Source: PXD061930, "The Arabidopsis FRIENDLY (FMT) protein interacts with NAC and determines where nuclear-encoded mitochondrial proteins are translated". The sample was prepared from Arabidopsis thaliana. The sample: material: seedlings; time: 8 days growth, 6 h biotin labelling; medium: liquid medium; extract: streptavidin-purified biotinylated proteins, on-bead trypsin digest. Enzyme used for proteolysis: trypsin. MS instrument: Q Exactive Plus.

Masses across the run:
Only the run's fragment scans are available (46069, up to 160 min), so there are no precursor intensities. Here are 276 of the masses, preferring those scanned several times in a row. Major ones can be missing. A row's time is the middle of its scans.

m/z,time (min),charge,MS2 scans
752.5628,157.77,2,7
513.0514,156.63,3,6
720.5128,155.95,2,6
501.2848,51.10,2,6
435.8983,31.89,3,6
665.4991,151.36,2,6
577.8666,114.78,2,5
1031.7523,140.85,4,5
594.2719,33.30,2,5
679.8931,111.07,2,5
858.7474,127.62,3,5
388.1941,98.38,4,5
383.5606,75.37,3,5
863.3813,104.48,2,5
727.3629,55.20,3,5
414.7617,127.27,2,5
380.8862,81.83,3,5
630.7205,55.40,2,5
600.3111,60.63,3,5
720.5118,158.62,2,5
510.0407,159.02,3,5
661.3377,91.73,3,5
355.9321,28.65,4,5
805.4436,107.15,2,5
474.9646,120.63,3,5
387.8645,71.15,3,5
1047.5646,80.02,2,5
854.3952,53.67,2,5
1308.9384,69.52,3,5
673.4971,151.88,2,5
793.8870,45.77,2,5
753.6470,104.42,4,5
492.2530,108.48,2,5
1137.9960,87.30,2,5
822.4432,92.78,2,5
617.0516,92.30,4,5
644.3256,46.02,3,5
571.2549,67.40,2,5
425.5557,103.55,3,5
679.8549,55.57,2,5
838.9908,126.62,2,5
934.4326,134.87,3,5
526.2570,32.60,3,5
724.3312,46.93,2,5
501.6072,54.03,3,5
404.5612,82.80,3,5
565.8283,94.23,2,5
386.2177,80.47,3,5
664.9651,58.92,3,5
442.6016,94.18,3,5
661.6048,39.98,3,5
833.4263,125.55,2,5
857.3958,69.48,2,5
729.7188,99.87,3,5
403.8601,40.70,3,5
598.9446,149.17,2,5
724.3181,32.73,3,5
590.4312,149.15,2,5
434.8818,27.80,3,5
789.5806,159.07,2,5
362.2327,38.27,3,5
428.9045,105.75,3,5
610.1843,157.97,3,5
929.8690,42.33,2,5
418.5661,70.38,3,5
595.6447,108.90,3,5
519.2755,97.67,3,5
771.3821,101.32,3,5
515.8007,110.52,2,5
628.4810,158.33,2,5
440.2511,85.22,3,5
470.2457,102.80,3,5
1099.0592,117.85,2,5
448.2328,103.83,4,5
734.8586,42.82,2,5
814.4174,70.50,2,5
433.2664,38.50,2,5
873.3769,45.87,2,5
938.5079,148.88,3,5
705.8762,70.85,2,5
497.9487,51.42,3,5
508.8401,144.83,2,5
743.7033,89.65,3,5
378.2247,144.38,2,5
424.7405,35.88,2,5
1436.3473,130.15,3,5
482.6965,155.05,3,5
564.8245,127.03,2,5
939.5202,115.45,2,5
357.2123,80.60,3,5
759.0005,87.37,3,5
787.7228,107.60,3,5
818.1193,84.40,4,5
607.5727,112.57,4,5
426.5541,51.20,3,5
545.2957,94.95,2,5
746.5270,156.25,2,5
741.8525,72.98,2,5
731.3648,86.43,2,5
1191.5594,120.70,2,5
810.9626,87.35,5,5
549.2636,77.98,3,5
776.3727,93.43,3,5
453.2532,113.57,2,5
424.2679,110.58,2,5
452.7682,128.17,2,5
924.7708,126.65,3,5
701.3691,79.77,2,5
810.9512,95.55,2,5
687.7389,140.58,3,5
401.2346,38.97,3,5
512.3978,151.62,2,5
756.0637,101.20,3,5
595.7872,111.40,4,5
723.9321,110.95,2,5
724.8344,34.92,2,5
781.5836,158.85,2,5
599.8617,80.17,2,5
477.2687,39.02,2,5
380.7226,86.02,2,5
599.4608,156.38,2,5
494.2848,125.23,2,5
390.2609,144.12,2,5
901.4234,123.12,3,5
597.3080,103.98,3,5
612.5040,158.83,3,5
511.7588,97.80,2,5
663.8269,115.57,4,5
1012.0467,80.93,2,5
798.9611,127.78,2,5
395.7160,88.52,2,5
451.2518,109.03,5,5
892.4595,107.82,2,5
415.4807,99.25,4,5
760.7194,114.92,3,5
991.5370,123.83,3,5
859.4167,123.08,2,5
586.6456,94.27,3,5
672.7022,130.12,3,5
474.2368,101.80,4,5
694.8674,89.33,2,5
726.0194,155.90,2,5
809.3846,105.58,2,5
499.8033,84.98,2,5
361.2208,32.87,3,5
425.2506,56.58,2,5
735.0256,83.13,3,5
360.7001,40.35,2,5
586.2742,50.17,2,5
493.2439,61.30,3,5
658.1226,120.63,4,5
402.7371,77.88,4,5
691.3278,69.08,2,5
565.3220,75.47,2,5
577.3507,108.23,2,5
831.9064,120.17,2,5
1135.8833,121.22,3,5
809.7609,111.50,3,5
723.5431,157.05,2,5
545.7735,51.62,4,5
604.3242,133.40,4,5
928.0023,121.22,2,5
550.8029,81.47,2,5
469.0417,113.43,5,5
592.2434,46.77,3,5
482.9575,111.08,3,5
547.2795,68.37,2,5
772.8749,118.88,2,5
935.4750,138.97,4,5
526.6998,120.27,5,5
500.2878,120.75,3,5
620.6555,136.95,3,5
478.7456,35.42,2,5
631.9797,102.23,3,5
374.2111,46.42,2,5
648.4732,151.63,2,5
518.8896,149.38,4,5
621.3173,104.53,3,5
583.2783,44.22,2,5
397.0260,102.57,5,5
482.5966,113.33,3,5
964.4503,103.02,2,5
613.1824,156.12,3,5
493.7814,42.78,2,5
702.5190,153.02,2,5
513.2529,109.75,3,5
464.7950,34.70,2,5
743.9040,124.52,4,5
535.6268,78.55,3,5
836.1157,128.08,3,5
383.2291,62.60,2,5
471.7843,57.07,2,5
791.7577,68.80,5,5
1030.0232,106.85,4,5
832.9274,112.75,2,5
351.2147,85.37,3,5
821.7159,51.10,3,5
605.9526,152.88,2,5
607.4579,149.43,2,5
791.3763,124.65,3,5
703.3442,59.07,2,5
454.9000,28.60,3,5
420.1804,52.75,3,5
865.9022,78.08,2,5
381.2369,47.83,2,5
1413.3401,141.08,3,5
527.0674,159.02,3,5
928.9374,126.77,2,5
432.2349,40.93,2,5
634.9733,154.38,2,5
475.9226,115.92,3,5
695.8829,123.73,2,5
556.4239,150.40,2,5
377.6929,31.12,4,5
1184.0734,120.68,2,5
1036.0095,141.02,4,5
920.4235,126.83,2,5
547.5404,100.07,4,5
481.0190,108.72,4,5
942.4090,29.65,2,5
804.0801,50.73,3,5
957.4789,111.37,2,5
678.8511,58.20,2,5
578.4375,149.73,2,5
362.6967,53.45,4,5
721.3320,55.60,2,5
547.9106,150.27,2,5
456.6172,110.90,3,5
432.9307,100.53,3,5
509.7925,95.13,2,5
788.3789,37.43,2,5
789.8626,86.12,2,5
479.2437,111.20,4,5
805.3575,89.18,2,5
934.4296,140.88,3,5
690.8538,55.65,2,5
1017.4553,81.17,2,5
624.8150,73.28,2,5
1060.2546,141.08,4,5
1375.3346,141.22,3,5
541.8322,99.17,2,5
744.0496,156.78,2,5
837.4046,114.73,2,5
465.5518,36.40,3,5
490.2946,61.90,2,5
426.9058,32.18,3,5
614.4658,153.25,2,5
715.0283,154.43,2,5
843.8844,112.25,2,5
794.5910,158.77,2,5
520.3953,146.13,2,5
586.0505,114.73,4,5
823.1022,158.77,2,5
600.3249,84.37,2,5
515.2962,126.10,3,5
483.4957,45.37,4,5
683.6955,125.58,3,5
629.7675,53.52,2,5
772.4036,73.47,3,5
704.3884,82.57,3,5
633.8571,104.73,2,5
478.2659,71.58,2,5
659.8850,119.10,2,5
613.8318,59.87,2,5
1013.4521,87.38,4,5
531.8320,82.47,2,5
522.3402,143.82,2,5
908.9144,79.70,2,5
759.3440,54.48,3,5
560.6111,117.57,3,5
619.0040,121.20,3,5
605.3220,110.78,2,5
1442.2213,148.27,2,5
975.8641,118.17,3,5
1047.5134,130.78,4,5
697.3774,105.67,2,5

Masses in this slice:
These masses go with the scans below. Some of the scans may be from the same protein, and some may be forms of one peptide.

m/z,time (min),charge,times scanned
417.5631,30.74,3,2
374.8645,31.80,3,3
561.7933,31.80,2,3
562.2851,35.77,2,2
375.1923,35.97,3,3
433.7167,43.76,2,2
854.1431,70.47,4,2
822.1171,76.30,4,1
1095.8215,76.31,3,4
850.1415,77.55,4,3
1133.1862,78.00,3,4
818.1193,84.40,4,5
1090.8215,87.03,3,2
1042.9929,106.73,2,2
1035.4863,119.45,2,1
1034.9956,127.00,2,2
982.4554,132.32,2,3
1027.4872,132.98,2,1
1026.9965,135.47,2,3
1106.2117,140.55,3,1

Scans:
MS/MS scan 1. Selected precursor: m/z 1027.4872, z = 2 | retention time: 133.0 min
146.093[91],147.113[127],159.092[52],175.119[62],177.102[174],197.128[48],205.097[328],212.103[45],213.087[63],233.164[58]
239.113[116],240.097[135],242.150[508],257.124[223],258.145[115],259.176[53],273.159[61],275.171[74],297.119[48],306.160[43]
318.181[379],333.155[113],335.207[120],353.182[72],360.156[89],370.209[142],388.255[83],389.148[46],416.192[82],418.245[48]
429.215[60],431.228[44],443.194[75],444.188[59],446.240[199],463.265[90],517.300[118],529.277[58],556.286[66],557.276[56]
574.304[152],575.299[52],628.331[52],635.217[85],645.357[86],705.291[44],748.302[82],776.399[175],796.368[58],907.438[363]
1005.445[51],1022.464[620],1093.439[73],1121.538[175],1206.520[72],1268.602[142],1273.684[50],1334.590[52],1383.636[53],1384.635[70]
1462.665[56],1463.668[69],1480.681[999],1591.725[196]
Top candidate: GFLQQPDFVN[Deamidated]MMQEIQK
Reliability: 0.99
Lower-ranked matches: nothing close
Protein: Hsp70-Hsp90 organizing protein 1 (HOP1, Q9LNB6)
Matched peaks: 147.113 y1 | 177.102 a2 | 205.097 b2 | 213.087 internal PD | 242.150 internal LQ | 257.124 internal QQ | 258.145 y2-NH3 | 275.171 y2 | 318.181 b3 | 360.156 internal PDF | 370.209 internal LQQ | 388.255 y3 | 389.148 internal MQE | 418.245 a4 | 429.215 b4-NH3 | 446.240 b4 | 517.300 y4 | 556.286 b5-H2O | 557.276 b5-NH3 | 574.304 b5 | 628.331 y5-NH3 | 645.357 y5 | 705.291 internal PDFVN[Deamidated]M | 776.399 y6 | 796.368 y13-NH3++ | 907.438 y7 | 1005.445 y8-NH3 | 1022.464 y8 | 1121.538 y9 | 1268.602 y10 | 1383.636 y11 | 1384.635 y11 M+1 | 1462.665 y12-H2O | 1463.668 y12-H2O M+1 | 1480.681 y12 | 1591.725 y13-NH3

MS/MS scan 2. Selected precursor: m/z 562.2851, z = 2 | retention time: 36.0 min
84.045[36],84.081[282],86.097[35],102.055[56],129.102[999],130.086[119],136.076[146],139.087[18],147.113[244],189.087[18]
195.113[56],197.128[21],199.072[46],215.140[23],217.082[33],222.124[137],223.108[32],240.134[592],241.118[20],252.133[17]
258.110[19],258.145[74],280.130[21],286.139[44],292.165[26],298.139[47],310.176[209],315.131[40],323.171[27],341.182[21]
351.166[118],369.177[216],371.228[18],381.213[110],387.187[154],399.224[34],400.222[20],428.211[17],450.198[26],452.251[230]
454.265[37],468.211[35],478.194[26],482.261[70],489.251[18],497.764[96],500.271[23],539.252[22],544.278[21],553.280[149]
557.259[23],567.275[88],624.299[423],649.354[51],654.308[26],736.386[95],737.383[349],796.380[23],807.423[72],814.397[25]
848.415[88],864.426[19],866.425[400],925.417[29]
Top candidate: EKELGN[Deamidated]AAYK
Reliability: 0.99
Lower-ranked matches: nothing close
Protein: Hsp70-Hsp90 organizing protein 1 (HOP1, Q9LNB6) (or a close relative)
Matched peaks: 84.045 immonium E-H2O | 84.081 immonium K-NH3 | 86.097 immonium L/I | 102.055 a1 | 129.102 y1-H2O | 130.086 y1-NH3 | 136.076 immonium Y | 147.113 y1 | 240.134 b2-H2O | 241.118 b2-NH3 | 258.110 internal N[Deamidated]AA | 258.145 b2 | 286.139 internal LGN[Deamidated] | 292.165 y2-H2O | 310.176 y2 | 315.131 internal GN[Deamidated]AA | 369.177 b3-H2O | 371.228 internal KEL | 381.213 y3 | 387.187 b3 | 452.251 y4 | 482.261 b4-H2O | 489.251 y9-NH3++ | 497.764 y9++ | 500.271 b4 | 553.280 parent-H2O++ | 567.275 y5 | 624.299 y6 | 654.308 b6-H2O | 737.383 y7 | 796.380 b8-H2O | 814.397 b8 | 848.415 y8-H2O | 866.425 y8

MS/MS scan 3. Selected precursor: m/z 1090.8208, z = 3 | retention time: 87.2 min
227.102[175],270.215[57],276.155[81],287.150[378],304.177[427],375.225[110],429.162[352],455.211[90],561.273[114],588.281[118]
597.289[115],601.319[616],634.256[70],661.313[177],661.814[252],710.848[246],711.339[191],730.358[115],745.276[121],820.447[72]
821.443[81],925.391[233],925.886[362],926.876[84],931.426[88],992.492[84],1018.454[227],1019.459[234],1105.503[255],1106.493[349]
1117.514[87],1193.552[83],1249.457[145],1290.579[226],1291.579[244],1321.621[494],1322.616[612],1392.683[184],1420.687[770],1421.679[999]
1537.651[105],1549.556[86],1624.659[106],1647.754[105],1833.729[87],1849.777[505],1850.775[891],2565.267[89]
Top candidate: FRPPPPQGDEAEVPESDMGQSSSN[Deamidated]EPEVEK
Reliability: 0.50
Lower-ranked matches: FRPPPPQGDEAEVPESDMGQSSSNEPEVEK selected as M+1 (prob. 0.35); FRPPPPQGDEAEVPESDMGQ[Deamidated]SSSNEPEVEK (prob. 0.05)
Protein: Hsp70-Hsp90 organizing protein 1 (HOP1, Q9LNB6)
Matched peaks, assuming the first: 227.102 internal PE | 276.155 y2 | 287.150 b2-NH3 | 304.177 b2 | 375.225 y3 | 429.162 internal PESD | 455.211 internal EVPE | 561.273 b10++ | 588.281 b11-NH3++ | 601.319 y5 | 661.313 b12++ | 661.814 b12++ M+1 | 710.848 b13++ | 730.358 y6 | 820.447 b7 | 925.886 y17++ | 992.492 b9 | 1019.459 y9 | 1106.493 y10 | 1117.514 b21-H2O++ | 1291.579 y12 | 1321.621 b12 | 1322.616 b12 M+1 | 1420.687 b13 | 1421.679 b13 M+1 | 1537.651 y14 | 1624.659 y15 | 1833.729 y17-NH3 | 1850.775 y17

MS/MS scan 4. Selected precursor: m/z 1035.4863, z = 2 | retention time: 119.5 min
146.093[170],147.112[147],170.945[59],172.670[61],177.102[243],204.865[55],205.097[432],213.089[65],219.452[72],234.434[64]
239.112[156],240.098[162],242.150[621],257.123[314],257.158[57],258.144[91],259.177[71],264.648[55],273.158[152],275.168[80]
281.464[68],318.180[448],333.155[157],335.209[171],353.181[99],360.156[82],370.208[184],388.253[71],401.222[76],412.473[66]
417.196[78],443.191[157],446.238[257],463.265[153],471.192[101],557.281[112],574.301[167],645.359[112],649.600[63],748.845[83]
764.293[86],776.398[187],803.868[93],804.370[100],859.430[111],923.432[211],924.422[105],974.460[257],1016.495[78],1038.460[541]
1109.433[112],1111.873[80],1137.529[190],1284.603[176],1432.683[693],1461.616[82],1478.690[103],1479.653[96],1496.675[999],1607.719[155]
Against scan 1, this peptide measures about 16.00 Da heavier. The peaks in common include scan 1's b3, b4, b5, y1, y2, y3, y5 and y6. Shifted by that mass: that scan's y7 to 923.432, y8 to 1038.460, y9 to 1137.529, y10 to 1284.603, y12 to 1496.675.
Top candidate: GFLQQPDFVN[Deamidated]M[Oxidation]MQEIQK
Reliability: 0.95
Lower-ranked matches: GFLQQPDFVN[Deamidated]MM[Oxidation]QEIQK (prob. 0.05)
Too few site-determining ions to place the modification firmly.
Protein: Hsp70-Hsp90 organizing protein 1 (HOP1, Q9LNB6)
Matched peaks, assuming the first: 147.112 y1 | 177.102 a2 | 205.097 b2 | 213.089 internal PD | 242.150 internal LQ | 257.123 internal QQ | 258.144 y2-NH3 | 275.168 y2 | 318.180 b3 | 360.156 internal PDF | 370.208 internal LQQ | 388.253 y3 | 446.238 b4 | 557.281 b5-NH3 | 574.301 b5 | 645.359 y5 | 748.845 y12++ | 776.398 y6 | 803.868 y13-H2O++ | 804.370 y13-NH3++ | 859.430 y7-CH4SO | 923.432 y7 | 924.422 y15-H2O++ | 974.460 y8-CH4SO | 1038.460 y8 | 1137.529 y9 | 1284.603 y10 | 1432.683 y12-CH4SO | 1478.690 y12-H2O | 1479.653 y12-NH3 | 1496.675 y12 | 1607.719 y13-NH3

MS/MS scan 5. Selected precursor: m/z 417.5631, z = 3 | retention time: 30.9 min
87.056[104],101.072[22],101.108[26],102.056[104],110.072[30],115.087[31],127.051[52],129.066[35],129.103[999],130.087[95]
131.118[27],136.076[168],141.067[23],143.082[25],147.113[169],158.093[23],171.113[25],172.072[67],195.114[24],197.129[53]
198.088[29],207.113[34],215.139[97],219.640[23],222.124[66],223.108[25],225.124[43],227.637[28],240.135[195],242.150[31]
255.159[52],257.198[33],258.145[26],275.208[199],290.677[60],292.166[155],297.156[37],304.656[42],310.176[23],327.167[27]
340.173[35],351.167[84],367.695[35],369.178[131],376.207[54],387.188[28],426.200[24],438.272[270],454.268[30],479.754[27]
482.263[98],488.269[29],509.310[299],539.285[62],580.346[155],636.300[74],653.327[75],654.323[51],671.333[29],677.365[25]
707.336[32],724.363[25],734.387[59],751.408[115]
Against scan 2, this peptide measures about 127.11 Da heavier. Recurring here: scan 2's b2, b3 and y1. Shifted by that mass: scan 2's y6 to 751.408 (y7 here).
Top candidate: EKELGNAAYKK
Reliability: 0.99
Lower-ranked matches: nothing close
Protein: Hsp70-Hsp90 organizing protein 1 (HOP1, Q9LNB6) (or a close relative)
Matched peaks: 87.056 immonium N | 101.108 immonium K | 102.056 a1 | 115.087 internal AA-CO | 129.103 y1-H2O | 130.087 y1-NH3 | 136.076 immonium Y | 143.082 internal AA | 147.113 y1 | 171.113 internal LG | 172.072 internal GN | 219.640 y3++ | 240.135 b2-H2O | 255.159 y4++ | 257.198 y2-H2O | 258.145 b2 | 275.208 y2 | 290.677 y5++ | 292.166 internal YK | 327.167 b6-H2O++ | 367.695 y7-NH3++ | 369.178 b3-H2O | 376.207 y7++ | 387.188 b3 | 438.272 y3 | 482.263 b4-H2O | 488.269 y9-H2O++ | 509.310 y4 | 539.285 b5-H2O | 580.346 y5 | 653.327 b6-H2O | 671.333 b6 | 677.365 y6-NH3 | 724.363 b7-H2O | 734.387 y7-NH3 | 751.408 y7

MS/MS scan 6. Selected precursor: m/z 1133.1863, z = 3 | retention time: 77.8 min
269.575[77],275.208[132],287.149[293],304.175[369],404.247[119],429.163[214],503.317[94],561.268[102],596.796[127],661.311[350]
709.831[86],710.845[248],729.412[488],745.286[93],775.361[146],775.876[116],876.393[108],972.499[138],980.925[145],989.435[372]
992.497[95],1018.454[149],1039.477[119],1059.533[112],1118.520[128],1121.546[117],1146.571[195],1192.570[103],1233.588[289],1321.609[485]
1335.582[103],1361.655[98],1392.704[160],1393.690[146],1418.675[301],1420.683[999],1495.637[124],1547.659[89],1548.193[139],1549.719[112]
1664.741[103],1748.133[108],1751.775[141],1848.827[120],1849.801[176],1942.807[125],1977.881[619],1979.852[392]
Top candidate: FRPPPPQGDEAEVPESDMGQSSSNEPEVEKK
Reliability: 0.99
Lower-ranked matches: nothing close
Protein: Hsp70-Hsp90 organizing protein 1 (HOP1, Q9LNB6)
Matched peaks: 275.208 y2 | 287.149 b2-NH3 | 304.175 b2 | 404.247 y3 | 429.163 internal PESD | 503.317 y4 | 561.268 b10++ | 596.796 b11++ | 661.311 b12++ | 709.831 y13++ | 710.845 b13++ | 729.412 y6 | 775.361 y14++ | 876.393 y16++ | 972.499 y8 | 980.925 y18-NH3++ | 989.435 y18++ | 992.497 b9 | 1059.533 y9 | 1121.546 b10 | 1146.571 y10 | 1192.570 b11 | 1233.588 y11 | 1321.609 b12 | 1361.655 y12 | 1418.675 y13 | 1420.683 b13 | 1549.719 y14 | 1664.741 y15 | 1751.775 y16 | 1848.827 b17 | 1977.881 y18 | 1979.852 b18

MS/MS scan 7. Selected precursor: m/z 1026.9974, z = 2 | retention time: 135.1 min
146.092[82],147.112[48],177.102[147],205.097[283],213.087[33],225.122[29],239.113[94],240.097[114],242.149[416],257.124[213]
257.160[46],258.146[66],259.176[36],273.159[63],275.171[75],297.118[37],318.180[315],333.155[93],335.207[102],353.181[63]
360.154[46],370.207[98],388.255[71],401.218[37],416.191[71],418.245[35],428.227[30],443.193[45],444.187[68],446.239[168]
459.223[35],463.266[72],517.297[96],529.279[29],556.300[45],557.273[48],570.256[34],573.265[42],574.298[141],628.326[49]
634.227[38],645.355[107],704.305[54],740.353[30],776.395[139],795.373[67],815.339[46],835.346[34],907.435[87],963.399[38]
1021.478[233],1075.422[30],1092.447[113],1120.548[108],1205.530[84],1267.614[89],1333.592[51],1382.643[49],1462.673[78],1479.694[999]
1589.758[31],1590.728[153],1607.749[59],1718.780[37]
Relative to scan 1, the neutral mass is about 0.98 Da lighter. The peaks in common include scan 1's b5, y1, y2, y3, y4, y5, y6 and y7. Shifted by that mass: that scan's y8 to 1021.478, y9 to 1120.548, y10 to 1267.614, y11 to 1382.643, y12 to 1479.694.
Top candidate: GFLQQPDFVNMMQEIQK
Reliability: 0.99
Lower-ranked matches: nothing close
Protein: Hsp70-Hsp90 organizing protein 1 (HOP1, Q9LNB6)
Matched peaks: 147.112 y1 | 177.102 a2 | 205.097 b2 | 213.087 internal PD | 242.149 internal LQ | 257.124 internal QQ | 257.160 y2-H2O | 258.146 y2-NH3 | 275.171 y2 | 318.180 b3 | 360.154 internal PDF | 370.207 internal LQQ | 388.255 y3 | 418.245 a4 | 428.227 b4-H2O | 446.239 b4 | 459.223 internal PDFV | 517.297 y4 | 557.273 b5-NH3 | 573.265 internal PDFVN | 574.298 b5 | 628.326 y5-NH3 | 645.355 y5 | 704.305 internal PDFVNM | 740.353 y12++ | 776.395 y6 | 795.373 y13-H2O++ | 907.435 y7 | 1021.478 y8 | 1120.548 y9 | 1267.614 y10 | 1382.643 y11 | 1462.673 y12-NH3 | 1479.694 y12 | 1590.728 y13-NH3 | 1607.749 y13 | 1718.780 y14-NH3

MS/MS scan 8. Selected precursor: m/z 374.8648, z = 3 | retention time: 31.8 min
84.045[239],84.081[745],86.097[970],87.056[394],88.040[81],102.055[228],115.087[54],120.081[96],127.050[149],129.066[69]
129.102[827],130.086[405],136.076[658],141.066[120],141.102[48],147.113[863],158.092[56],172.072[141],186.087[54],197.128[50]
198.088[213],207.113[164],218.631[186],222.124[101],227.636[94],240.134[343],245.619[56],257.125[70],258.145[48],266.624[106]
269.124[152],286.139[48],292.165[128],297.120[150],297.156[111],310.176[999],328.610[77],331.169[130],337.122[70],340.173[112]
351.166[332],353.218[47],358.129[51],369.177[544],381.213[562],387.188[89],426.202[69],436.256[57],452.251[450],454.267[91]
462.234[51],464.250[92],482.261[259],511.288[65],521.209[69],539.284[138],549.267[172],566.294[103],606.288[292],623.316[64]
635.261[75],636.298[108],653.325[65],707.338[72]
Compared with scan 2, the neutral mass is about 0.98 Da lighter. Shared peaks include that scan's b2, b3, y1, y2, y3 and y4. Shifted by that mass: scan 2's y5 to 566.294, y6 to 623.316.
Top candidate: EKELGNAAYK
Reliability: 0.99
Lower-ranked matches: nothing close
Protein: Hsp70-Hsp90 organizing protein 1 (HOP1, Q9LNB6) (or a close relative)
Matched peaks: 84.045 immonium E-H2O | 84.081 immonium K-NH3 | 86.097 immonium L/I | 87.056 immonium N | 102.055 a1 | 129.102 y1-H2O | 130.086 y1-NH3 | 136.076 immonium Y | 147.113 y1 | 158.092 internal NA-CO | 172.072 internal GN | 186.087 internal NA | 240.134 b2-H2O | 257.125 internal NAA | 258.145 b2 | 292.165 y2-H2O | 310.176 y2 | 369.177 b3-H2O | 381.213 y3 | 387.188 b3 | 452.251 y4 | 482.261 b4-H2O | 539.284 b5-H2O | 549.267 y5-NH3 | 566.294 y5 | 606.288 y6-NH3 | 623.316 y6 | 653.325 b6-H2O

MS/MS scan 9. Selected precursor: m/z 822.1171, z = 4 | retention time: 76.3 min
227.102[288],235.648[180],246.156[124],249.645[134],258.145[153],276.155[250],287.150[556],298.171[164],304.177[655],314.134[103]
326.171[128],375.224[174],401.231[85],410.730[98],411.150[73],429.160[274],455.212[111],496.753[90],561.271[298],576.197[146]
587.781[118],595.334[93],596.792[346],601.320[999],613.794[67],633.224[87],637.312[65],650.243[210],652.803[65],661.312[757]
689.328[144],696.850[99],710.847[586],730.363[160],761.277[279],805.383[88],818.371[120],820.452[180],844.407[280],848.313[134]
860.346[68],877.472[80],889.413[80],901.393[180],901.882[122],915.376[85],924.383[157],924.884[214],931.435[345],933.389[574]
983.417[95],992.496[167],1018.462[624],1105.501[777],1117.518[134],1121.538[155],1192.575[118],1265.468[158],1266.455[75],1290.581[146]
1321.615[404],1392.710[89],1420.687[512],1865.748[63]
Relative to scan 6, the neutral mass is about 112.10 Da lighter. Recurring here: scan 6's b10, b10++, b11, b11++, b12, b12++, b13 and b13++. Moved by the same mass, divided by the ion's charge: that scan's y18++ to 933.389 (y17++ here).
Top candidate: FRPPPPQGDEAEVPESDM[Oxidation]GQSSSNEPEVEK
Reliability: 0.99
Lower-ranked matches: nothing close
Protein: Hsp70-Hsp90 organizing protein 1 (HOP1, Q9LNB6)
Matched peaks: 227.102 internal PE | 249.645 b4++ | 258.145 y2-H2O | 276.155 y2 | 287.150 b2-NH3 | 298.171 b5++ | 304.177 b2 | 314.134 internal PES | 326.171 internal EVP | 375.224 y3 | 401.231 b3 | 410.730 b7++ | 429.160 internal PESD | 455.212 internal EVPE | 496.753 b9++ | 561.271 b10++ | 576.197 internal PESDM[Oxidation] | 587.781 b11-H2O++ | 595.334 b5 | 596.792 b11++ | 601.320 y5 | 652.803 b12-NH3++ | 661.312 b12++ | 710.847 b13++ | 730.363 y6 | 820.452 b7 | 844.407 y7 | 877.472 b8 | 901.393 y17-CH4SO++ | 924.383 y17-H2O++ | 924.884 y17-NH3++ | 931.435 y8 | 933.389 y17++ | 992.496 b9 | 1018.462 y9 | 1105.501 y10 | 1121.538 b10 | 1192.575 b11 | 1290.581 y12 | 1321.615 b12 | 1420.687 b13

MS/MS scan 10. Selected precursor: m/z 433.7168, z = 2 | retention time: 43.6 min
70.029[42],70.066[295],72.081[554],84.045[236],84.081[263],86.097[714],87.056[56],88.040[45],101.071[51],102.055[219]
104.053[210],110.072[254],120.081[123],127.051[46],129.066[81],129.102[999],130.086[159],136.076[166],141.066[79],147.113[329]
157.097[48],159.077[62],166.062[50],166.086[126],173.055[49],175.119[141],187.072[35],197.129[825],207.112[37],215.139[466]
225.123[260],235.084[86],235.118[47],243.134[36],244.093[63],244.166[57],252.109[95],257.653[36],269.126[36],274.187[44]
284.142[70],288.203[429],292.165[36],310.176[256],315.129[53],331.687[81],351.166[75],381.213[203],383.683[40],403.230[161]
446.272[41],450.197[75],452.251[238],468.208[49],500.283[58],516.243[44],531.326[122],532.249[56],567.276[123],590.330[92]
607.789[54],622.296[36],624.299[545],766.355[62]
Compared with scan 2, this peptide measures about 257.14 Da lighter. Shared peaks include that scan's y1, y2, y3, y4, y5 and y6. Moved by the same mass: scan 2's b4 to 243.134 (b2 here).
Top candidate: ELGN[Deamidated]AAYK
Reliability: 0.99
Lower-ranked matches: nothing close
Protein: Hsp70-Hsp90 organizing protein 1 (HOP1, Q9LNB6) (or a close relative)
Matched peaks: 84.045 immonium E-H2O | 84.081 immonium K-NH3 | 86.097 immonium L/I | 102.055 a1 | 129.102 y1-H2O | 130.086 y1-NH3 | 136.076 immonium Y | 147.113 y1 | 215.139 a2 | 225.123 b2-H2O | 243.134 b2 | 244.093 internal GN[Deamidated]A | 284.142 y5++ | 292.165 y2-H2O | 310.176 y2 | 315.129 internal GN[Deamidated]AA | 381.213 y3 | 452.251 y4 | 468.208 b5-H2O | 567.276 y5 | 624.299 y6

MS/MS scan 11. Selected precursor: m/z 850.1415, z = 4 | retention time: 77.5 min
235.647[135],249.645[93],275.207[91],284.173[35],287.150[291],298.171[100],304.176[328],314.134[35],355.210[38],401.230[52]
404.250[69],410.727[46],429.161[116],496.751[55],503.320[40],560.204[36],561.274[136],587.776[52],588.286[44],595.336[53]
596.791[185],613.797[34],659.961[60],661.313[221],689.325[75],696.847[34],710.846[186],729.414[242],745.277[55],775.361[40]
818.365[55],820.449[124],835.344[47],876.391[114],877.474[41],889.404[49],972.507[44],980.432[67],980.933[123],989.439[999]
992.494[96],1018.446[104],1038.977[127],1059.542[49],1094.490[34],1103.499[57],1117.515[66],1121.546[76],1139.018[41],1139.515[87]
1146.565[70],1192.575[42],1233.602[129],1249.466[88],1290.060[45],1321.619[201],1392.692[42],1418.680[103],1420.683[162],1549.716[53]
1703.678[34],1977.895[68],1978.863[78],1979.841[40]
Same neutral mass as scan 6, at another charge and at about the same time. Shared peaks include scan 6's y9, y10, y11, y13, y14, y14++, y16++ and y18++.
Top candidate: FRPPPPQGDEAEVPESDMGQSSSNEPEVEKK
Reliability: 0.99
Lower-ranked matches: nothing close
Protein: Hsp70-Hsp90 organizing protein 1 (HOP1, Q9LNB6)
Matched peaks: 249.645 b4++ | 275.207 y2 | 287.150 b2-NH3 | 298.171 b5++ | 304.176 b2 | 314.134 internal PES | 401.230 b3 | 404.250 y3 | 410.727 b7++ | 429.161 internal PESD | 496.751 b9++ | 503.320 y4 | 560.204 internal PESDM | 561.274 b10++ | 595.336 b5 | 596.791 b11++ | 659.961 y18+++ | 661.313 b12++ | 710.846 b13++ | 729.414 y6 | 775.361 y14++ | 820.449 b7 | 876.391 y16++ | 877.474 b8 | 972.507 y8 | 980.432 y18-H2O++ | 980.933 y18-NH3++ | 989.439 y18++ | 992.494 b9 | 1038.977 y19++ | 1059.542 y9 | 1094.490 y20-H2O++ | 1103.499 y20++ | 1121.546 b10 | 1139.018 y21++ | 1139.515 y21++ M+1 | 1146.565 y10 | 1192.575 b11 | 1233.602 y11 | 1321.619 b12 | 1392.692 a13 | 1418.680 y13 | 1420.683 b13 | 1549.716 y14

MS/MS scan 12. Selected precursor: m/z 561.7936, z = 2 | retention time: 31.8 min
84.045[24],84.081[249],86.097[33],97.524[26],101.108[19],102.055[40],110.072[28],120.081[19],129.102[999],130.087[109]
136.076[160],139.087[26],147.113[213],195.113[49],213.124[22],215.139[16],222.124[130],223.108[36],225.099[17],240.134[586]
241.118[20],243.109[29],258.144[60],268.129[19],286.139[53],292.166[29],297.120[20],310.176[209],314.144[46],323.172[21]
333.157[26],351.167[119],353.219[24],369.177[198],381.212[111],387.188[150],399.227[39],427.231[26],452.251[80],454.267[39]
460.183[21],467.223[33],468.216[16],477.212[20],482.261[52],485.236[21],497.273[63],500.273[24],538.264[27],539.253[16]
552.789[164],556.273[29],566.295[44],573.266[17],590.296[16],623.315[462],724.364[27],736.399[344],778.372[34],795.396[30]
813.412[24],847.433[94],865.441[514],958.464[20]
The same neutral mass as scan 8, at another charge and at about the same time. Recurring here: that scan's b2, b3, y1, y2, y3, y4, y5 and y6.
Top candidate: EKELGNAAYK
Reliability: 0.99
Lower-ranked matches: nothing close
Protein: Hsp70-Hsp90 organizing protein 1 (HOP1, Q9LNB6) (or a close relative)
Matched peaks: 84.045 immonium E-H2O | 84.081 immonium K-NH3 | 86.097 immonium L/I | 101.108 immonium K | 102.055 a1 | 129.102 y1-H2O | 130.087 y1-NH3 | 136.076 immonium Y | 147.113 y1 | 240.134 b2-H2O | 241.118 b2-NH3 | 243.109 internal GNA | 258.144 b2 | 292.166 y2-H2O | 310.176 y2 | 314.144 internal GNAA | 369.177 b3-H2O | 381.212 y3 | 387.188 b3 | 452.251 y4 | 482.261 b4-H2O | 497.273 y9++ | 500.273 b4 | 552.789 parent-H2O++ | 566.295 y5 | 623.315 y6 | 724.364 b7-H2O | 736.399 y7 | 795.396 b8-H2O | 813.412 b8 | 847.433 y8-H2O | 865.441 y8 | 958.464 b9-H2O

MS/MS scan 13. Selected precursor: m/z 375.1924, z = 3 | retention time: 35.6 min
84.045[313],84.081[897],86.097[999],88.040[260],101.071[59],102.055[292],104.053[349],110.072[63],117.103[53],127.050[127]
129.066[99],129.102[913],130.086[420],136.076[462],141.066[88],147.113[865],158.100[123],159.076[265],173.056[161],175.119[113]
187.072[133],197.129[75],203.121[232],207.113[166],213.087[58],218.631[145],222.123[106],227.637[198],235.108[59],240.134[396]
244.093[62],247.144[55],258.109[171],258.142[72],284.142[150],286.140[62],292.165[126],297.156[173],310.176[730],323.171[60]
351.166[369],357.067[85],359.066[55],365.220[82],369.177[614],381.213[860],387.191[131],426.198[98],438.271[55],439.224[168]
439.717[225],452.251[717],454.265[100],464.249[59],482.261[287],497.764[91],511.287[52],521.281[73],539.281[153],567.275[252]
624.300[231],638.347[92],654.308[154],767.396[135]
The same neutral mass as scan 2, in a different charge state and at about the same time. Recurring here: scan 2's b3, y1, y2, y3, y4, y5, y6 and y9++.
Top candidate: EKELGN[Deamidated]AAYK
Reliability: 0.99
Lower-ranked matches: nothing close
Protein: Hsp70-Hsp90 organizing protein 1 (HOP1, Q9LNB6) (or a close relative)
Matched peaks: 84.045 immonium E-H2O | 84.081 immonium K-NH3 | 86.097 immonium L/I | 102.055 a1 | 129.102 y1-H2O | 130.086 y1-NH3 | 136.076 immonium Y | 147.113 y1 | 159.076 internal N[Deamidated]A-CO | 173.056 internal GN[Deamidated] | 187.072 internal N[Deamidated]A | 207.113 internal AY-CO | 235.108 internal AY | 240.134 b2-H2O | 244.093 internal GN[Deamidated]A | 258.109 internal N[Deamidated]AA | 258.142 b2 | 284.142 y5++ | 286.140 internal LGN[Deamidated] | 292.165 y2-H2O | 310.176 y2 | 369.177 b3-H2O | 381.213 y3 | 387.191 b3 | 452.251 y4 | 482.261 b4-H2O | 497.764 y9++ | 539.281 b5-H2O | 567.275 y5 | 624.300 y6 | 654.308 b6-H2O

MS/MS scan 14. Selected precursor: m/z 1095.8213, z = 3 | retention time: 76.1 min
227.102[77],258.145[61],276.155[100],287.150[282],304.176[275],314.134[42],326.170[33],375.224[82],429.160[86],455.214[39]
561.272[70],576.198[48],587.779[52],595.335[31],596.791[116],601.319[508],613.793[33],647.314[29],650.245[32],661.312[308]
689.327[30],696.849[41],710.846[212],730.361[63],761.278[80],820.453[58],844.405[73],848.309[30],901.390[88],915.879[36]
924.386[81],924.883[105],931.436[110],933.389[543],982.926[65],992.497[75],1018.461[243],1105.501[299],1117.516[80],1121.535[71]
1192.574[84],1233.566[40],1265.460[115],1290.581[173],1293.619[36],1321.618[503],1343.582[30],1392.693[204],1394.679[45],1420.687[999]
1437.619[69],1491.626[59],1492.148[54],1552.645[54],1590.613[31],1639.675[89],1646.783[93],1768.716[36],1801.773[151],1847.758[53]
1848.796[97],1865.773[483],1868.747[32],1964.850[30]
Same neutral mass as scan 9, in a different charge state and at about the same time. The peaks in common include that scan's y5, y6, y7, y8, y9, y10, y12 and y17++.
Top candidate: FRPPPPQGDEAEVPESDM[Oxidation]GQSSSNEPEVEK
Reliability: 0.99
Lower-ranked matches: nothing close
Protein: Hsp70-Hsp90 organizing protein 1 (HOP1, Q9LNB6)
Matched peaks: 227.102 internal PE | 258.145 y2-H2O | 276.155 y2 | 287.150 b2-NH3 | 304.176 b2 | 314.134 internal PES | 326.170 internal EVP | 375.224 y3 | 429.160 internal PESD | 455.214 internal EVPE | 561.272 b10++ | 576.198 internal PESDM[Oxidation] | 595.335 b5 | 596.791 b11++ | 601.319 y5 | 661.312 b12++ | 710.846 b13++ | 730.361 y6 | 820.453 b7 | 844.405 y7 | 901.390 y17-CH4SO++ | 924.386 y17-H2O++ | 924.883 y17-NH3++ | 931.436 y8 | 933.389 y17++ | 982.926 y18++ | 992.497 b9 | 1018.461 y9 | 1105.501 y10 | 1121.535 b10 | 1192.574 b11 | 1233.566 y11 | 1290.581 y12 | 1293.619 a12 | 1321.618 b12 | 1392.693 a13 | 1420.687 b13 | 1437.619 y13 | 1552.645 y14 | 1639.675 y15 | 1646.783 b15 | 1768.716 y16 | 1801.773 y17-CH4SO | 1847.758 y17-H2O | 1865.773 y17 | 1964.850 y18

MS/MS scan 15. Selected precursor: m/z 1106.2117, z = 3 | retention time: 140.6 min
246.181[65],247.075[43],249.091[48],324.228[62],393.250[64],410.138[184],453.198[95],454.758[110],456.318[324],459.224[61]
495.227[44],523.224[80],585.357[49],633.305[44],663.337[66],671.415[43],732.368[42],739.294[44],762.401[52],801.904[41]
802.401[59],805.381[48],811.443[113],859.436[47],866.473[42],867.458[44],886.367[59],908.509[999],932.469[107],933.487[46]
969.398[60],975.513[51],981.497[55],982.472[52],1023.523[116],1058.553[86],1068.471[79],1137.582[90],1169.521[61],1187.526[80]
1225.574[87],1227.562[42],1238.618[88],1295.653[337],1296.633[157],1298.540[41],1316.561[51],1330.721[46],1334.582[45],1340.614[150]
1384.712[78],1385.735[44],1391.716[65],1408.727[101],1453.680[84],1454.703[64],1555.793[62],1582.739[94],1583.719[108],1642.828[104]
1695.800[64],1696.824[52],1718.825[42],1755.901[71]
Top candidate: KKDFETAIQHYSTAIEIDDEDISYLTNR selected as M+1
Reliability: 0.90
Lower-ranked matches: nothing close
Protein: Hsp70-Hsp90 organizing protein 1 (HOP1, Q9LNB6)
Matched peaks: 732.368 b6-NH3 | 801.904 b14-H2O++ | 802.401 b7-H2O | 866.473 y7 | 867.458 b15++ | 933.487 b8 | 981.497 y8 | 1225.574 y10 | 1340.614 y11 | 1453.680 y12 | 1454.703 b25-H2O++ | 1582.739 y13 | 1695.800 y14

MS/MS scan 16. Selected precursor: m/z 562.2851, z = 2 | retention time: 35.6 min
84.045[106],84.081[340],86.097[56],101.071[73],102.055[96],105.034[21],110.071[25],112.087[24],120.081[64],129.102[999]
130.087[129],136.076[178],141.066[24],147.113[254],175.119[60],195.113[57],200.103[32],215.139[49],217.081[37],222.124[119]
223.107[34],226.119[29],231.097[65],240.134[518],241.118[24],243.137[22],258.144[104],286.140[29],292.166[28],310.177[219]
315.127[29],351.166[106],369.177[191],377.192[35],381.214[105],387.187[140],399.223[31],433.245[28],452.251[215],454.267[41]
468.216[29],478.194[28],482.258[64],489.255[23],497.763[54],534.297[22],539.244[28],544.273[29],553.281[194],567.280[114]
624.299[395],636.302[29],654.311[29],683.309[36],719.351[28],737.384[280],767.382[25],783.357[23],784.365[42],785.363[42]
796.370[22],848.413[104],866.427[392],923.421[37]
The same precursor as scan 2 and at about the same time. Shared peaks include scan 2's y2, y3, y4, y5, y6, y7, y8 and y9++.
Top candidate: EKELGN[Deamidated]AAYK
Reliability: 0.99
Lower-ranked matches: nothing close
Protein: Hsp70-Hsp90 organizing protein 1 (HOP1, Q9LNB6) (or a close relative)
Matched peaks: 84.045 immonium E-H2O | 84.081 immonium K-NH3 | 86.097 immonium L/I | 102.055 a1 | 129.102 y1-H2O | 130.087 y1-NH3 | 136.076 immonium Y | 147.113 y1 | 240.134 b2-H2O | 241.118 b2-NH3 | 258.144 b2 | 286.140 internal LGN[Deamidated] | 292.166 y2-H2O | 310.177 y2 | 369.177 b3-H2O | 381.214 y3 | 387.187 b3 | 452.251 y4 | 482.258 b4-H2O | 489.255 y9-NH3++ | 497.763 y9++ | 553.281 parent-H2O++ | 567.280 y5 | 624.299 y6 | 654.311 b6-H2O | 737.384 y7 | 848.413 y8-H2O | 866.427 y8

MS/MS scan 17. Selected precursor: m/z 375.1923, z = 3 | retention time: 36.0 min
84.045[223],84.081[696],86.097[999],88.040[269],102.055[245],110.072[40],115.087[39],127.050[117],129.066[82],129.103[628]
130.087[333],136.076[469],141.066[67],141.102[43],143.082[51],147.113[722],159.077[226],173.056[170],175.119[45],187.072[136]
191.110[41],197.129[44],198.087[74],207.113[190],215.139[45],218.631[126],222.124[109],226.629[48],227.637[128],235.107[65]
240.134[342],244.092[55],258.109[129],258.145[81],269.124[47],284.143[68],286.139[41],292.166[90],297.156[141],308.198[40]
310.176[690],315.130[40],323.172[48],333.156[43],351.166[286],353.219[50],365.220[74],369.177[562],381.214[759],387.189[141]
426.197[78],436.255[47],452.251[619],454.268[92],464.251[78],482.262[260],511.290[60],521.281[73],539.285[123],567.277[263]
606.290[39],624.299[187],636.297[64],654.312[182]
The same precursor as scan 13 and at about the same time. The peaks in common include scan 13's b3, y1, y2, y3, y4, y5, y5++ and y6.
Top candidate: EKELGN[Deamidated]AAYK
Reliability: 0.99
Lower-ranked matches: nothing close
Protein: Hsp70-Hsp90 organizing protein 1 (HOP1, Q9LNB6) (or a close relative)
Matched peaks: 84.045 immonium E-H2O | 84.081 immonium K-NH3 | 86.097 immonium L/I | 102.055 a1 | 115.087 internal AA-CO | 129.103 y1-H2O | 130.087 y1-NH3 | 136.076 immonium Y | 143.082 internal AA | 147.113 y1 | 159.077 internal N[Deamidated]A-CO | 173.056 internal GN[Deamidated] | 187.072 internal N[Deamidated]A | 191.110 y3++ | 207.113 internal AY-CO | 226.629 y4++ | 235.107 internal AY | 240.134 b2-H2O | 244.092 internal GN[Deamidated]A | 258.109 internal N[Deamidated]AA | 258.145 b2 | 284.143 y5++ | 286.139 internal LGN[Deamidated] | 292.166 y2-H2O | 310.176 y2 | 315.130 internal GN[Deamidated]AA | 369.177 b3-H2O | 381.214 y3 | 387.189 b3 | 452.251 y4 | 482.262 b4-H2O | 539.285 b5-H2O | 567.277 y5 | 624.299 y6 | 654.312 b6-H2O

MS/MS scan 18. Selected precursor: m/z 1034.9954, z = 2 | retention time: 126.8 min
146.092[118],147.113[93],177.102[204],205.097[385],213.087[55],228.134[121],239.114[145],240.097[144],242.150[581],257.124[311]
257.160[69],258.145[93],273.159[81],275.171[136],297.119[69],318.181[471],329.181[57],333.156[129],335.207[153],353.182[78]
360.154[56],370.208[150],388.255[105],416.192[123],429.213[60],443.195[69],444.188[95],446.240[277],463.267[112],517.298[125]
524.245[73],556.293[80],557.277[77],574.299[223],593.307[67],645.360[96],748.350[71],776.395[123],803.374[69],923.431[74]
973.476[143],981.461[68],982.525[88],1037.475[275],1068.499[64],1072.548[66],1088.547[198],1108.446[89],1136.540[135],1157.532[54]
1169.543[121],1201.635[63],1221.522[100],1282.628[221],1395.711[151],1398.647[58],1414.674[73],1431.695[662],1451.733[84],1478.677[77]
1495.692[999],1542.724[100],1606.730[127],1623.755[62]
Relative to scan 4, the neutral mass is about 0.98 Da lighter. Shared peaks include scan 4's b4, b5, y1, y2, y3, y5, y6 and y7. Moved by the same mass, divided by the ion's charge: scan 4's y8 to 1037.475, y9 to 1136.540, y12 to 1495.692, y12++ to 748.350.
Top candidate: GFLQQPDFVNM[Oxidation]MQEIQK
Reliability: 0.95
Lower-ranked matches: nothing close
Protein: Hsp70-Hsp90 organizing protein 1 (HOP1, Q9LNB6)
Matched peaks: 147.113 y1 | 177.102 a2 | 205.097 b2 | 213.087 internal PD | 242.150 internal LQ | 257.124 internal QQ | 257.160 y2-H2O | 258.145 y2-NH3 | 275.171 y2 | 318.181 b3 | 360.154 internal PDF | 370.208 internal LQQ | 388.255 y3 | 429.213 b4-NH3 | 446.240 b4 | 517.298 y4 | 556.293 b5-H2O | 557.277 b5-NH3 | 574.299 b5 | 645.360 y5 | 748.350 y12++ | 776.395 y6 | 803.374 y13-H2O++ | 923.431 y7 | 973.476 y8-CH4SO | 1037.475 y8 | 1072.548 y9-CH4SO | 1136.540 y9 | 1398.647 y11 | 1431.695 y12-CH4SO | 1478.677 y12-NH3 | 1495.692 y12 | 1606.730 y13-NH3 | 1623.755 y13

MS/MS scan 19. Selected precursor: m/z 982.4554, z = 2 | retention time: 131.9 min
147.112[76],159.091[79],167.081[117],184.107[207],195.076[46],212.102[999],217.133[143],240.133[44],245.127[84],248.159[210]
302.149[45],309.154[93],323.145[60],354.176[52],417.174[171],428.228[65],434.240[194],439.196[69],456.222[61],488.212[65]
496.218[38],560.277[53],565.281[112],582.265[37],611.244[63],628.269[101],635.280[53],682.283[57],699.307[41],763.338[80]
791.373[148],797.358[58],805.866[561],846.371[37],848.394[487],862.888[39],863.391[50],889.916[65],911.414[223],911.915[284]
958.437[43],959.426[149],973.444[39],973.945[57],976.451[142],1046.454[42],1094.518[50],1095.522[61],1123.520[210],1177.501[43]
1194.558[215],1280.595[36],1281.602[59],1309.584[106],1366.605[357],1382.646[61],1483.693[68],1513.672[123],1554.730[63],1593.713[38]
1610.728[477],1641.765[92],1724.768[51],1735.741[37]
Top candidate: AAPNPFGDAFQGPEMWTK
Reliability: 0.99
Lower-ranked matches: nothing close
Protein: Hsp70-Hsp90 organizing protein 1 (HOP1, Q9LNB6)
Matched peaks: 147.112 y1 | 159.091 immonium W | 184.107 internal PN-CO | 212.102 internal PN | 217.133 internal PF-CO | 240.133 b3 | 245.127 internal PF | 248.159 y2 | 302.149 internal PFG | 309.154 internal PNP | 354.176 b4 | 417.174 internal PFGD | 434.240 y3 | 456.222 internal PNPF | 488.212 internal PFGDA | 565.281 y4 | 628.269 internal PNPFGD | 635.280 internal PFGDAF | 791.373 y6 | 797.358 y14-NH3++ | 805.866 y14++ | 848.394 y7 | 862.888 y15++ | 863.391 y15++ M+1 | 911.414 y16++ | 911.915 y16++ M+1 | 958.437 y8-H2O | 959.426 y8-NH3 | 973.444 parent-H2O++ | 973.945 parent-NH3++ | 976.451 y8 | 1123.520 y9 | 1194.558 y10 | 1309.584 y11 | 1366.605 y12 | 1513.672 y13 | 1610.728 y14 | 1724.768 y15
Probably co-isolated: NAHSATTWSGQYVGGAEAR, 2+, precursor 981.96. Ions: 323.145 b3 | 560.277 y6 | 582.265 b6 | 1094.518 y11 | 1280.595 y12

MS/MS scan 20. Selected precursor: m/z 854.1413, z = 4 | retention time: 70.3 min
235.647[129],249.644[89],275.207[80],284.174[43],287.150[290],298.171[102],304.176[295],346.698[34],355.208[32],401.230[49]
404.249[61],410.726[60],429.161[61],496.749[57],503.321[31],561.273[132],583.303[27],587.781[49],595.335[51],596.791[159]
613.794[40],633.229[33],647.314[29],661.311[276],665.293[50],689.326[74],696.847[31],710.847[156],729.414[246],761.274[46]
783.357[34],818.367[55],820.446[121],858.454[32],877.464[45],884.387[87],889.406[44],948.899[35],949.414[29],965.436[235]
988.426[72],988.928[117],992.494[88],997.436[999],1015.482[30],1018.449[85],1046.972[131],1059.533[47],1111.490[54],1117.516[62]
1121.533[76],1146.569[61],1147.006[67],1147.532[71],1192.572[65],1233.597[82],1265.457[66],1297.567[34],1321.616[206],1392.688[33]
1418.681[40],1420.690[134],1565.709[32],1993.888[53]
Against scan 6, the neutral mass is about 16.00 Da heavier. Recurring here: that scan's y2, y3, y4, y6, y9, y10, y11 and y13. Shifted by that mass, divided by the ion's charge: that scan's y14 to 1565.709, y14++ to 783.357, y16++ to 884.387, y18++ to 997.436.
Top candidate: FRPPPPQGDEAEVPESDM[Oxidation]GQSSSNEPEVEKK
Reliability: 0.99
Lower-ranked matches: nothing close
Protein: Hsp70-Hsp90 organizing protein 1 (HOP1, Q9LNB6)
Matched peaks: 249.644 b4++ | 275.207 y2 | 287.150 b2-NH3 | 298.171 b5++ | 304.176 b2 | 346.698 b6++ | 401.230 b3 | 404.249 y3 | 410.726 b7++ | 429.161 internal PESD | 496.749 b9++ | 503.321 y4 | 561.273 b10++ | 587.781 b11-H2O++ | 595.335 b5 | 596.791 b11++ | 661.311 b12++ | 665.293 y18+++ | 710.847 b13++ | 729.414 y6 | 783.357 y14++ | 820.446 b7 | 858.454 y7 | 877.464 b8 | 884.387 y16++ | 965.436 y18-CH4SO++ | 988.426 y18-H2O++ | 988.928 y18-NH3++ | 992.494 b9 | 997.436 y18++ | 1046.972 y19++ | 1059.533 y9 | 1111.490 y20++ | 1121.533 b10 | 1146.569 y10 | 1147.006 y21++ | 1192.572 b11 | 1233.597 y11 | 1321.616 b12 | 1392.688 a13 | 1418.681 y13 | 1420.690 b13 | 1565.709 y14

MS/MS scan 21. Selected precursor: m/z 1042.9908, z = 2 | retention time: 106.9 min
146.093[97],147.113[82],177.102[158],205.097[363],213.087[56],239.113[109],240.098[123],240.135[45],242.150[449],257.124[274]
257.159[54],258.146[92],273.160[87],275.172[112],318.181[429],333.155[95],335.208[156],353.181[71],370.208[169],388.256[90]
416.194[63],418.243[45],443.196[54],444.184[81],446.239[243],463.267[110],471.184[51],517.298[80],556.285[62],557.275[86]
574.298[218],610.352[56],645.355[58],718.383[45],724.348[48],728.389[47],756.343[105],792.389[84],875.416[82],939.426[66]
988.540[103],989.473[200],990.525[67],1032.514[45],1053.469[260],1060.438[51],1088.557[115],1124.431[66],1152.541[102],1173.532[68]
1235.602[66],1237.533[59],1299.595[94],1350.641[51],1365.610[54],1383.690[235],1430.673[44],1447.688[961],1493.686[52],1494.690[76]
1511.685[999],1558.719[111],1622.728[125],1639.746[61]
Relative to scan 18, this peptide measures about 15.99 Da heavier. Recurring here: scan 18's b3, b4, b5, y1, y2, y3, y4 and y5. Shifted by that mass: that scan's y6 to 792.389, y7 to 939.426, y8 to 1053.469, y9 to 1152.541, y12 to 1511.685.
Top candidate: GFLQQPDFVNM[Oxidation]M[Oxidation]QEIQK
Reliability: 0.99
Lower-ranked matches: nothing close
Protein: Hsp70-Hsp90 organizing protein 1 (HOP1, Q9LNB6)
Matched peaks: 147.113 y1 | 177.102 a2 | 205.097 b2 | 213.087 internal PD | 242.150 internal LQ | 257.124 internal QQ | 257.159 y2-H2O | 258.146 y2-NH3 | 275.172 y2 | 318.181 b3 | 370.208 internal LQQ | 388.256 y3 | 418.243 a4 | 446.239 b4 | 517.298 y4 | 556.285 b5-H2O | 557.275 b5-NH3 | 574.298 b5 | 645.355 y5 | 724.348 y12-CH4SO++ | 728.389 y6-CH4SO | 756.343 y12++ | 792.389 y6 | 939.426 y7 | 989.473 y8-CH4SO | 1032.514 b9 | 1053.469 y8 | 1152.541 y9 | 1235.602 y10-CH4SO | 1299.595 y10 | 1350.641 y11-CH4SO | 1447.688 y12-CH4SO | 1493.686 y12-H2O | 1494.690 y12-H2O M+1 | 1511.685 y12 | 1622.728 y13-NH3 | 1639.746 y13

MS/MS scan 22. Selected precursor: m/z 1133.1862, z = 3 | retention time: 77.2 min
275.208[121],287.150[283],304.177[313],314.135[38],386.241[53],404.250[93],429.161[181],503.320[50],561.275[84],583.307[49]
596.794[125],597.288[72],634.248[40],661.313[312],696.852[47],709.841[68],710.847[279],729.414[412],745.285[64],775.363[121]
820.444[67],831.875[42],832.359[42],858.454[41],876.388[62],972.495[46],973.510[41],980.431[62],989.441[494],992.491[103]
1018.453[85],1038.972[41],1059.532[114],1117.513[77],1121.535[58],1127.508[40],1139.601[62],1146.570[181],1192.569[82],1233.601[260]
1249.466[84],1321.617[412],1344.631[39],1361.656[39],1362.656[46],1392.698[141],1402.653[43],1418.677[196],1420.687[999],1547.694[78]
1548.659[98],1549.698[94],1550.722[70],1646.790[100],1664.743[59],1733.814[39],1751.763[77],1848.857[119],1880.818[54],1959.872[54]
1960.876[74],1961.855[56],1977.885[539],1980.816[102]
Same neutral mass as scan 11, at another charge and at about the same time. The peaks in common include scan 11's y9, y10, y11, y13, y14++, y16++, y18++ and y19++.
Top candidate: FRPPPPQGDEAEVPESDMGQSSSNEPEVEKK
Reliability: 0.99
Lower-ranked matches: nothing close
Protein: Hsp70-Hsp90 organizing protein 1 (HOP1, Q9LNB6)
Matched peaks: 275.208 y2 | 287.150 b2-NH3 | 304.177 b2 | 314.135 internal PES | 386.241 y3-H2O | 404.250 y3 | 429.161 internal PESD | 503.320 y4 | 561.275 b10++ | 583.307 internal PEVEK | 596.794 b11++ | 661.313 b12++ | 709.841 y13++ | 710.847 b13++ | 729.414 y6 | 775.363 y14++ | 820.444 b7 | 858.454 y7 | 876.388 y16++ | 972.495 y8 | 980.431 y18-H2O++ | 989.441 y18++ | 992.491 b9 | 1038.972 y19++ | 1059.532 y9 | 1121.535 b10 | 1127.508 parent-NH3+++ | 1146.570 y10 | 1192.569 b11 | 1233.601 y11 | 1321.617 b12 | 1344.631 y12-NH3 | 1361.656 y12 | 1362.656 y12 M+1 | 1392.698 a13 | 1418.677 y13 | 1420.687 b13 | 1547.694 y29++ | 1646.790 b15 | 1664.743 y15 | 1733.814 b16 | 1751.763 y16 | 1848.857 b17 | 1880.818 y17 | 1959.872 y18-H2O | 1960.876 y18-H2O M+1 | 1961.855 b18-H2O | 1977.885 y18

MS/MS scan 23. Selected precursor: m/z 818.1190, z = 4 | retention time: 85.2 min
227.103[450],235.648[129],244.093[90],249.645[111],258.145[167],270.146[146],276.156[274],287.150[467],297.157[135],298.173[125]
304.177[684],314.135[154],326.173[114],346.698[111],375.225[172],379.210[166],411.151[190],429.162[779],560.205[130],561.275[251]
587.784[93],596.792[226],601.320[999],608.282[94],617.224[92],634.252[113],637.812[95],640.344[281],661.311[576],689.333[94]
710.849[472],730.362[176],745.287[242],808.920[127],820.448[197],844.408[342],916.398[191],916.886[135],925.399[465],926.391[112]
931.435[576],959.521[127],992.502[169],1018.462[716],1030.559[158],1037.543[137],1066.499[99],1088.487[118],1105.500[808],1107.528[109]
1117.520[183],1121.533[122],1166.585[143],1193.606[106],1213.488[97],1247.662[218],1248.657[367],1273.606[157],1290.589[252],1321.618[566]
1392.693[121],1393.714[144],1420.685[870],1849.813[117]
Against scan 9, this peptide measures about 15.99 Da lighter. Recurring here: that scan's y3, y5, y6, y7, y8, y9, y10 and y12. Shifted by that mass, divided by the ion's charge: scan 9's y17++ to 925.399.
Top candidate: FRPPPPQGDEAEVPESDMGQSSSNEPEVEK
Reliability: 0.99
Lower-ranked matches: nothing close
Protein: Hsp70-Hsp90 organizing protein 1 (HOP1, Q9LNB6)
Matched peaks: 227.103 internal PE | 244.093 internal NE | 249.645 b4++ | 258.145 y2-H2O | 276.156 y2 | 287.150 b2-NH3 | 298.173 b5++ | 304.177 b2 | 314.135 internal PES | 326.173 internal EVP | 346.698 b6++ | 375.225 y3 | 429.162 internal PESD | 560.205 internal PESDM | 561.275 b10++ | 587.784 b11-H2O++ | 596.792 b11++ | 601.320 y5 | 608.282 y11-H2O++ | 617.224 internal PESDMG | 661.311 b12++ | 710.849 b13++ | 730.362 y6 | 820.448 b7 | 844.408 y7 | 916.886 y17-NH3++ | 925.399 y17++ | 931.435 y8 | 992.502 b9 | 1018.462 y9 | 1088.487 y10-NH3 | 1105.500 y10 | 1121.533 b10 | 1290.589 y12 | 1321.618 b12 | 1392.693 a13 | 1420.685 b13

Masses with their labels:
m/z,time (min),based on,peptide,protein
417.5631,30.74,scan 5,EKELGNAAYKK,HOP1 (or a close relative)
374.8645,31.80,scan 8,EKELGNAAYK,HOP1 (or a close relative)
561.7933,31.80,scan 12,EKELGNAAYK,HOP1 (or a close relative)
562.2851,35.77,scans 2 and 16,EKELGN[Deamidated]AAYK,HOP1 (or a close relative)
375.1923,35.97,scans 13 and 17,EKELGN[Deamidated]AAYK,HOP1 (or a close relative)
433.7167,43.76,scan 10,ELGN[Deamidated]AAYK,HOP1 (or a close relative)
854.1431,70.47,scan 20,FRPPPPQGDEAEVPESDM[Oxidation]GQSSSNEPEVEKK,HOP1
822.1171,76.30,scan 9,FRPPPPQGDEAEVPESDM[Oxidation]GQSSSNEPEVEK,HOP1
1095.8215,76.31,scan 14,FRPPPPQGDEAEVPESDM[Oxidation]GQSSSNEPEVEK,HOP1
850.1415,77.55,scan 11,FRPPPPQGDEAEVPESDMGQSSSNEPEVEKK,HOP1
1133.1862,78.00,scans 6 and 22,FRPPPPQGDEAEVPESDMGQSSSNEPEVEKK,HOP1
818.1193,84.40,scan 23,FRPPPPQGDEAEVPESDMGQSSSNEPEVEK,HOP1
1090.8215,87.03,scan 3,FRPPPPQGDEAEVPESDMGQSSSN[Deamidated]EPEVEK (modification uncertain),HOP1
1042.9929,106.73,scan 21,GFLQQPDFVNM[Oxidation]M[Oxidation]QEIQK,HOP1
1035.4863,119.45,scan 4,GFLQQPDFVN[Deamidated]M[Oxidation]MQEIQK (site uncertain),HOP1
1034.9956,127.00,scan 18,GFLQQPDFVNM[Oxidation]MQEIQK,HOP1
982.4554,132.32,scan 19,AAPNPFGDAFQGPEMWTK,HOP1
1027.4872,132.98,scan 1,GFLQQPDFVN[Deamidated]MMQEIQK,HOP1
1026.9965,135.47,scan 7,GFLQQPDFVNMMQEIQK,HOP1
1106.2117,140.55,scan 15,KKDFETAIQHYSTAIEIDDEDISYLTNR selected as M+1,HOP1

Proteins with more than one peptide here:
- Scans 1, 2, 3, 4, 5, 6, 7, 8, 9, 10, 11, 12, 13, 14, 15, 16, 17, 18, 19, 20, 21, 22 and 23: 8 peptides of Hsp70-Hsp90 organizing protein 1 (HOP1, Q9LNB6). These scans cover residues 122-139, 148-164, 190-220 and 247-284 of its 572 residues. 3 of the peptides could also come from a close relative.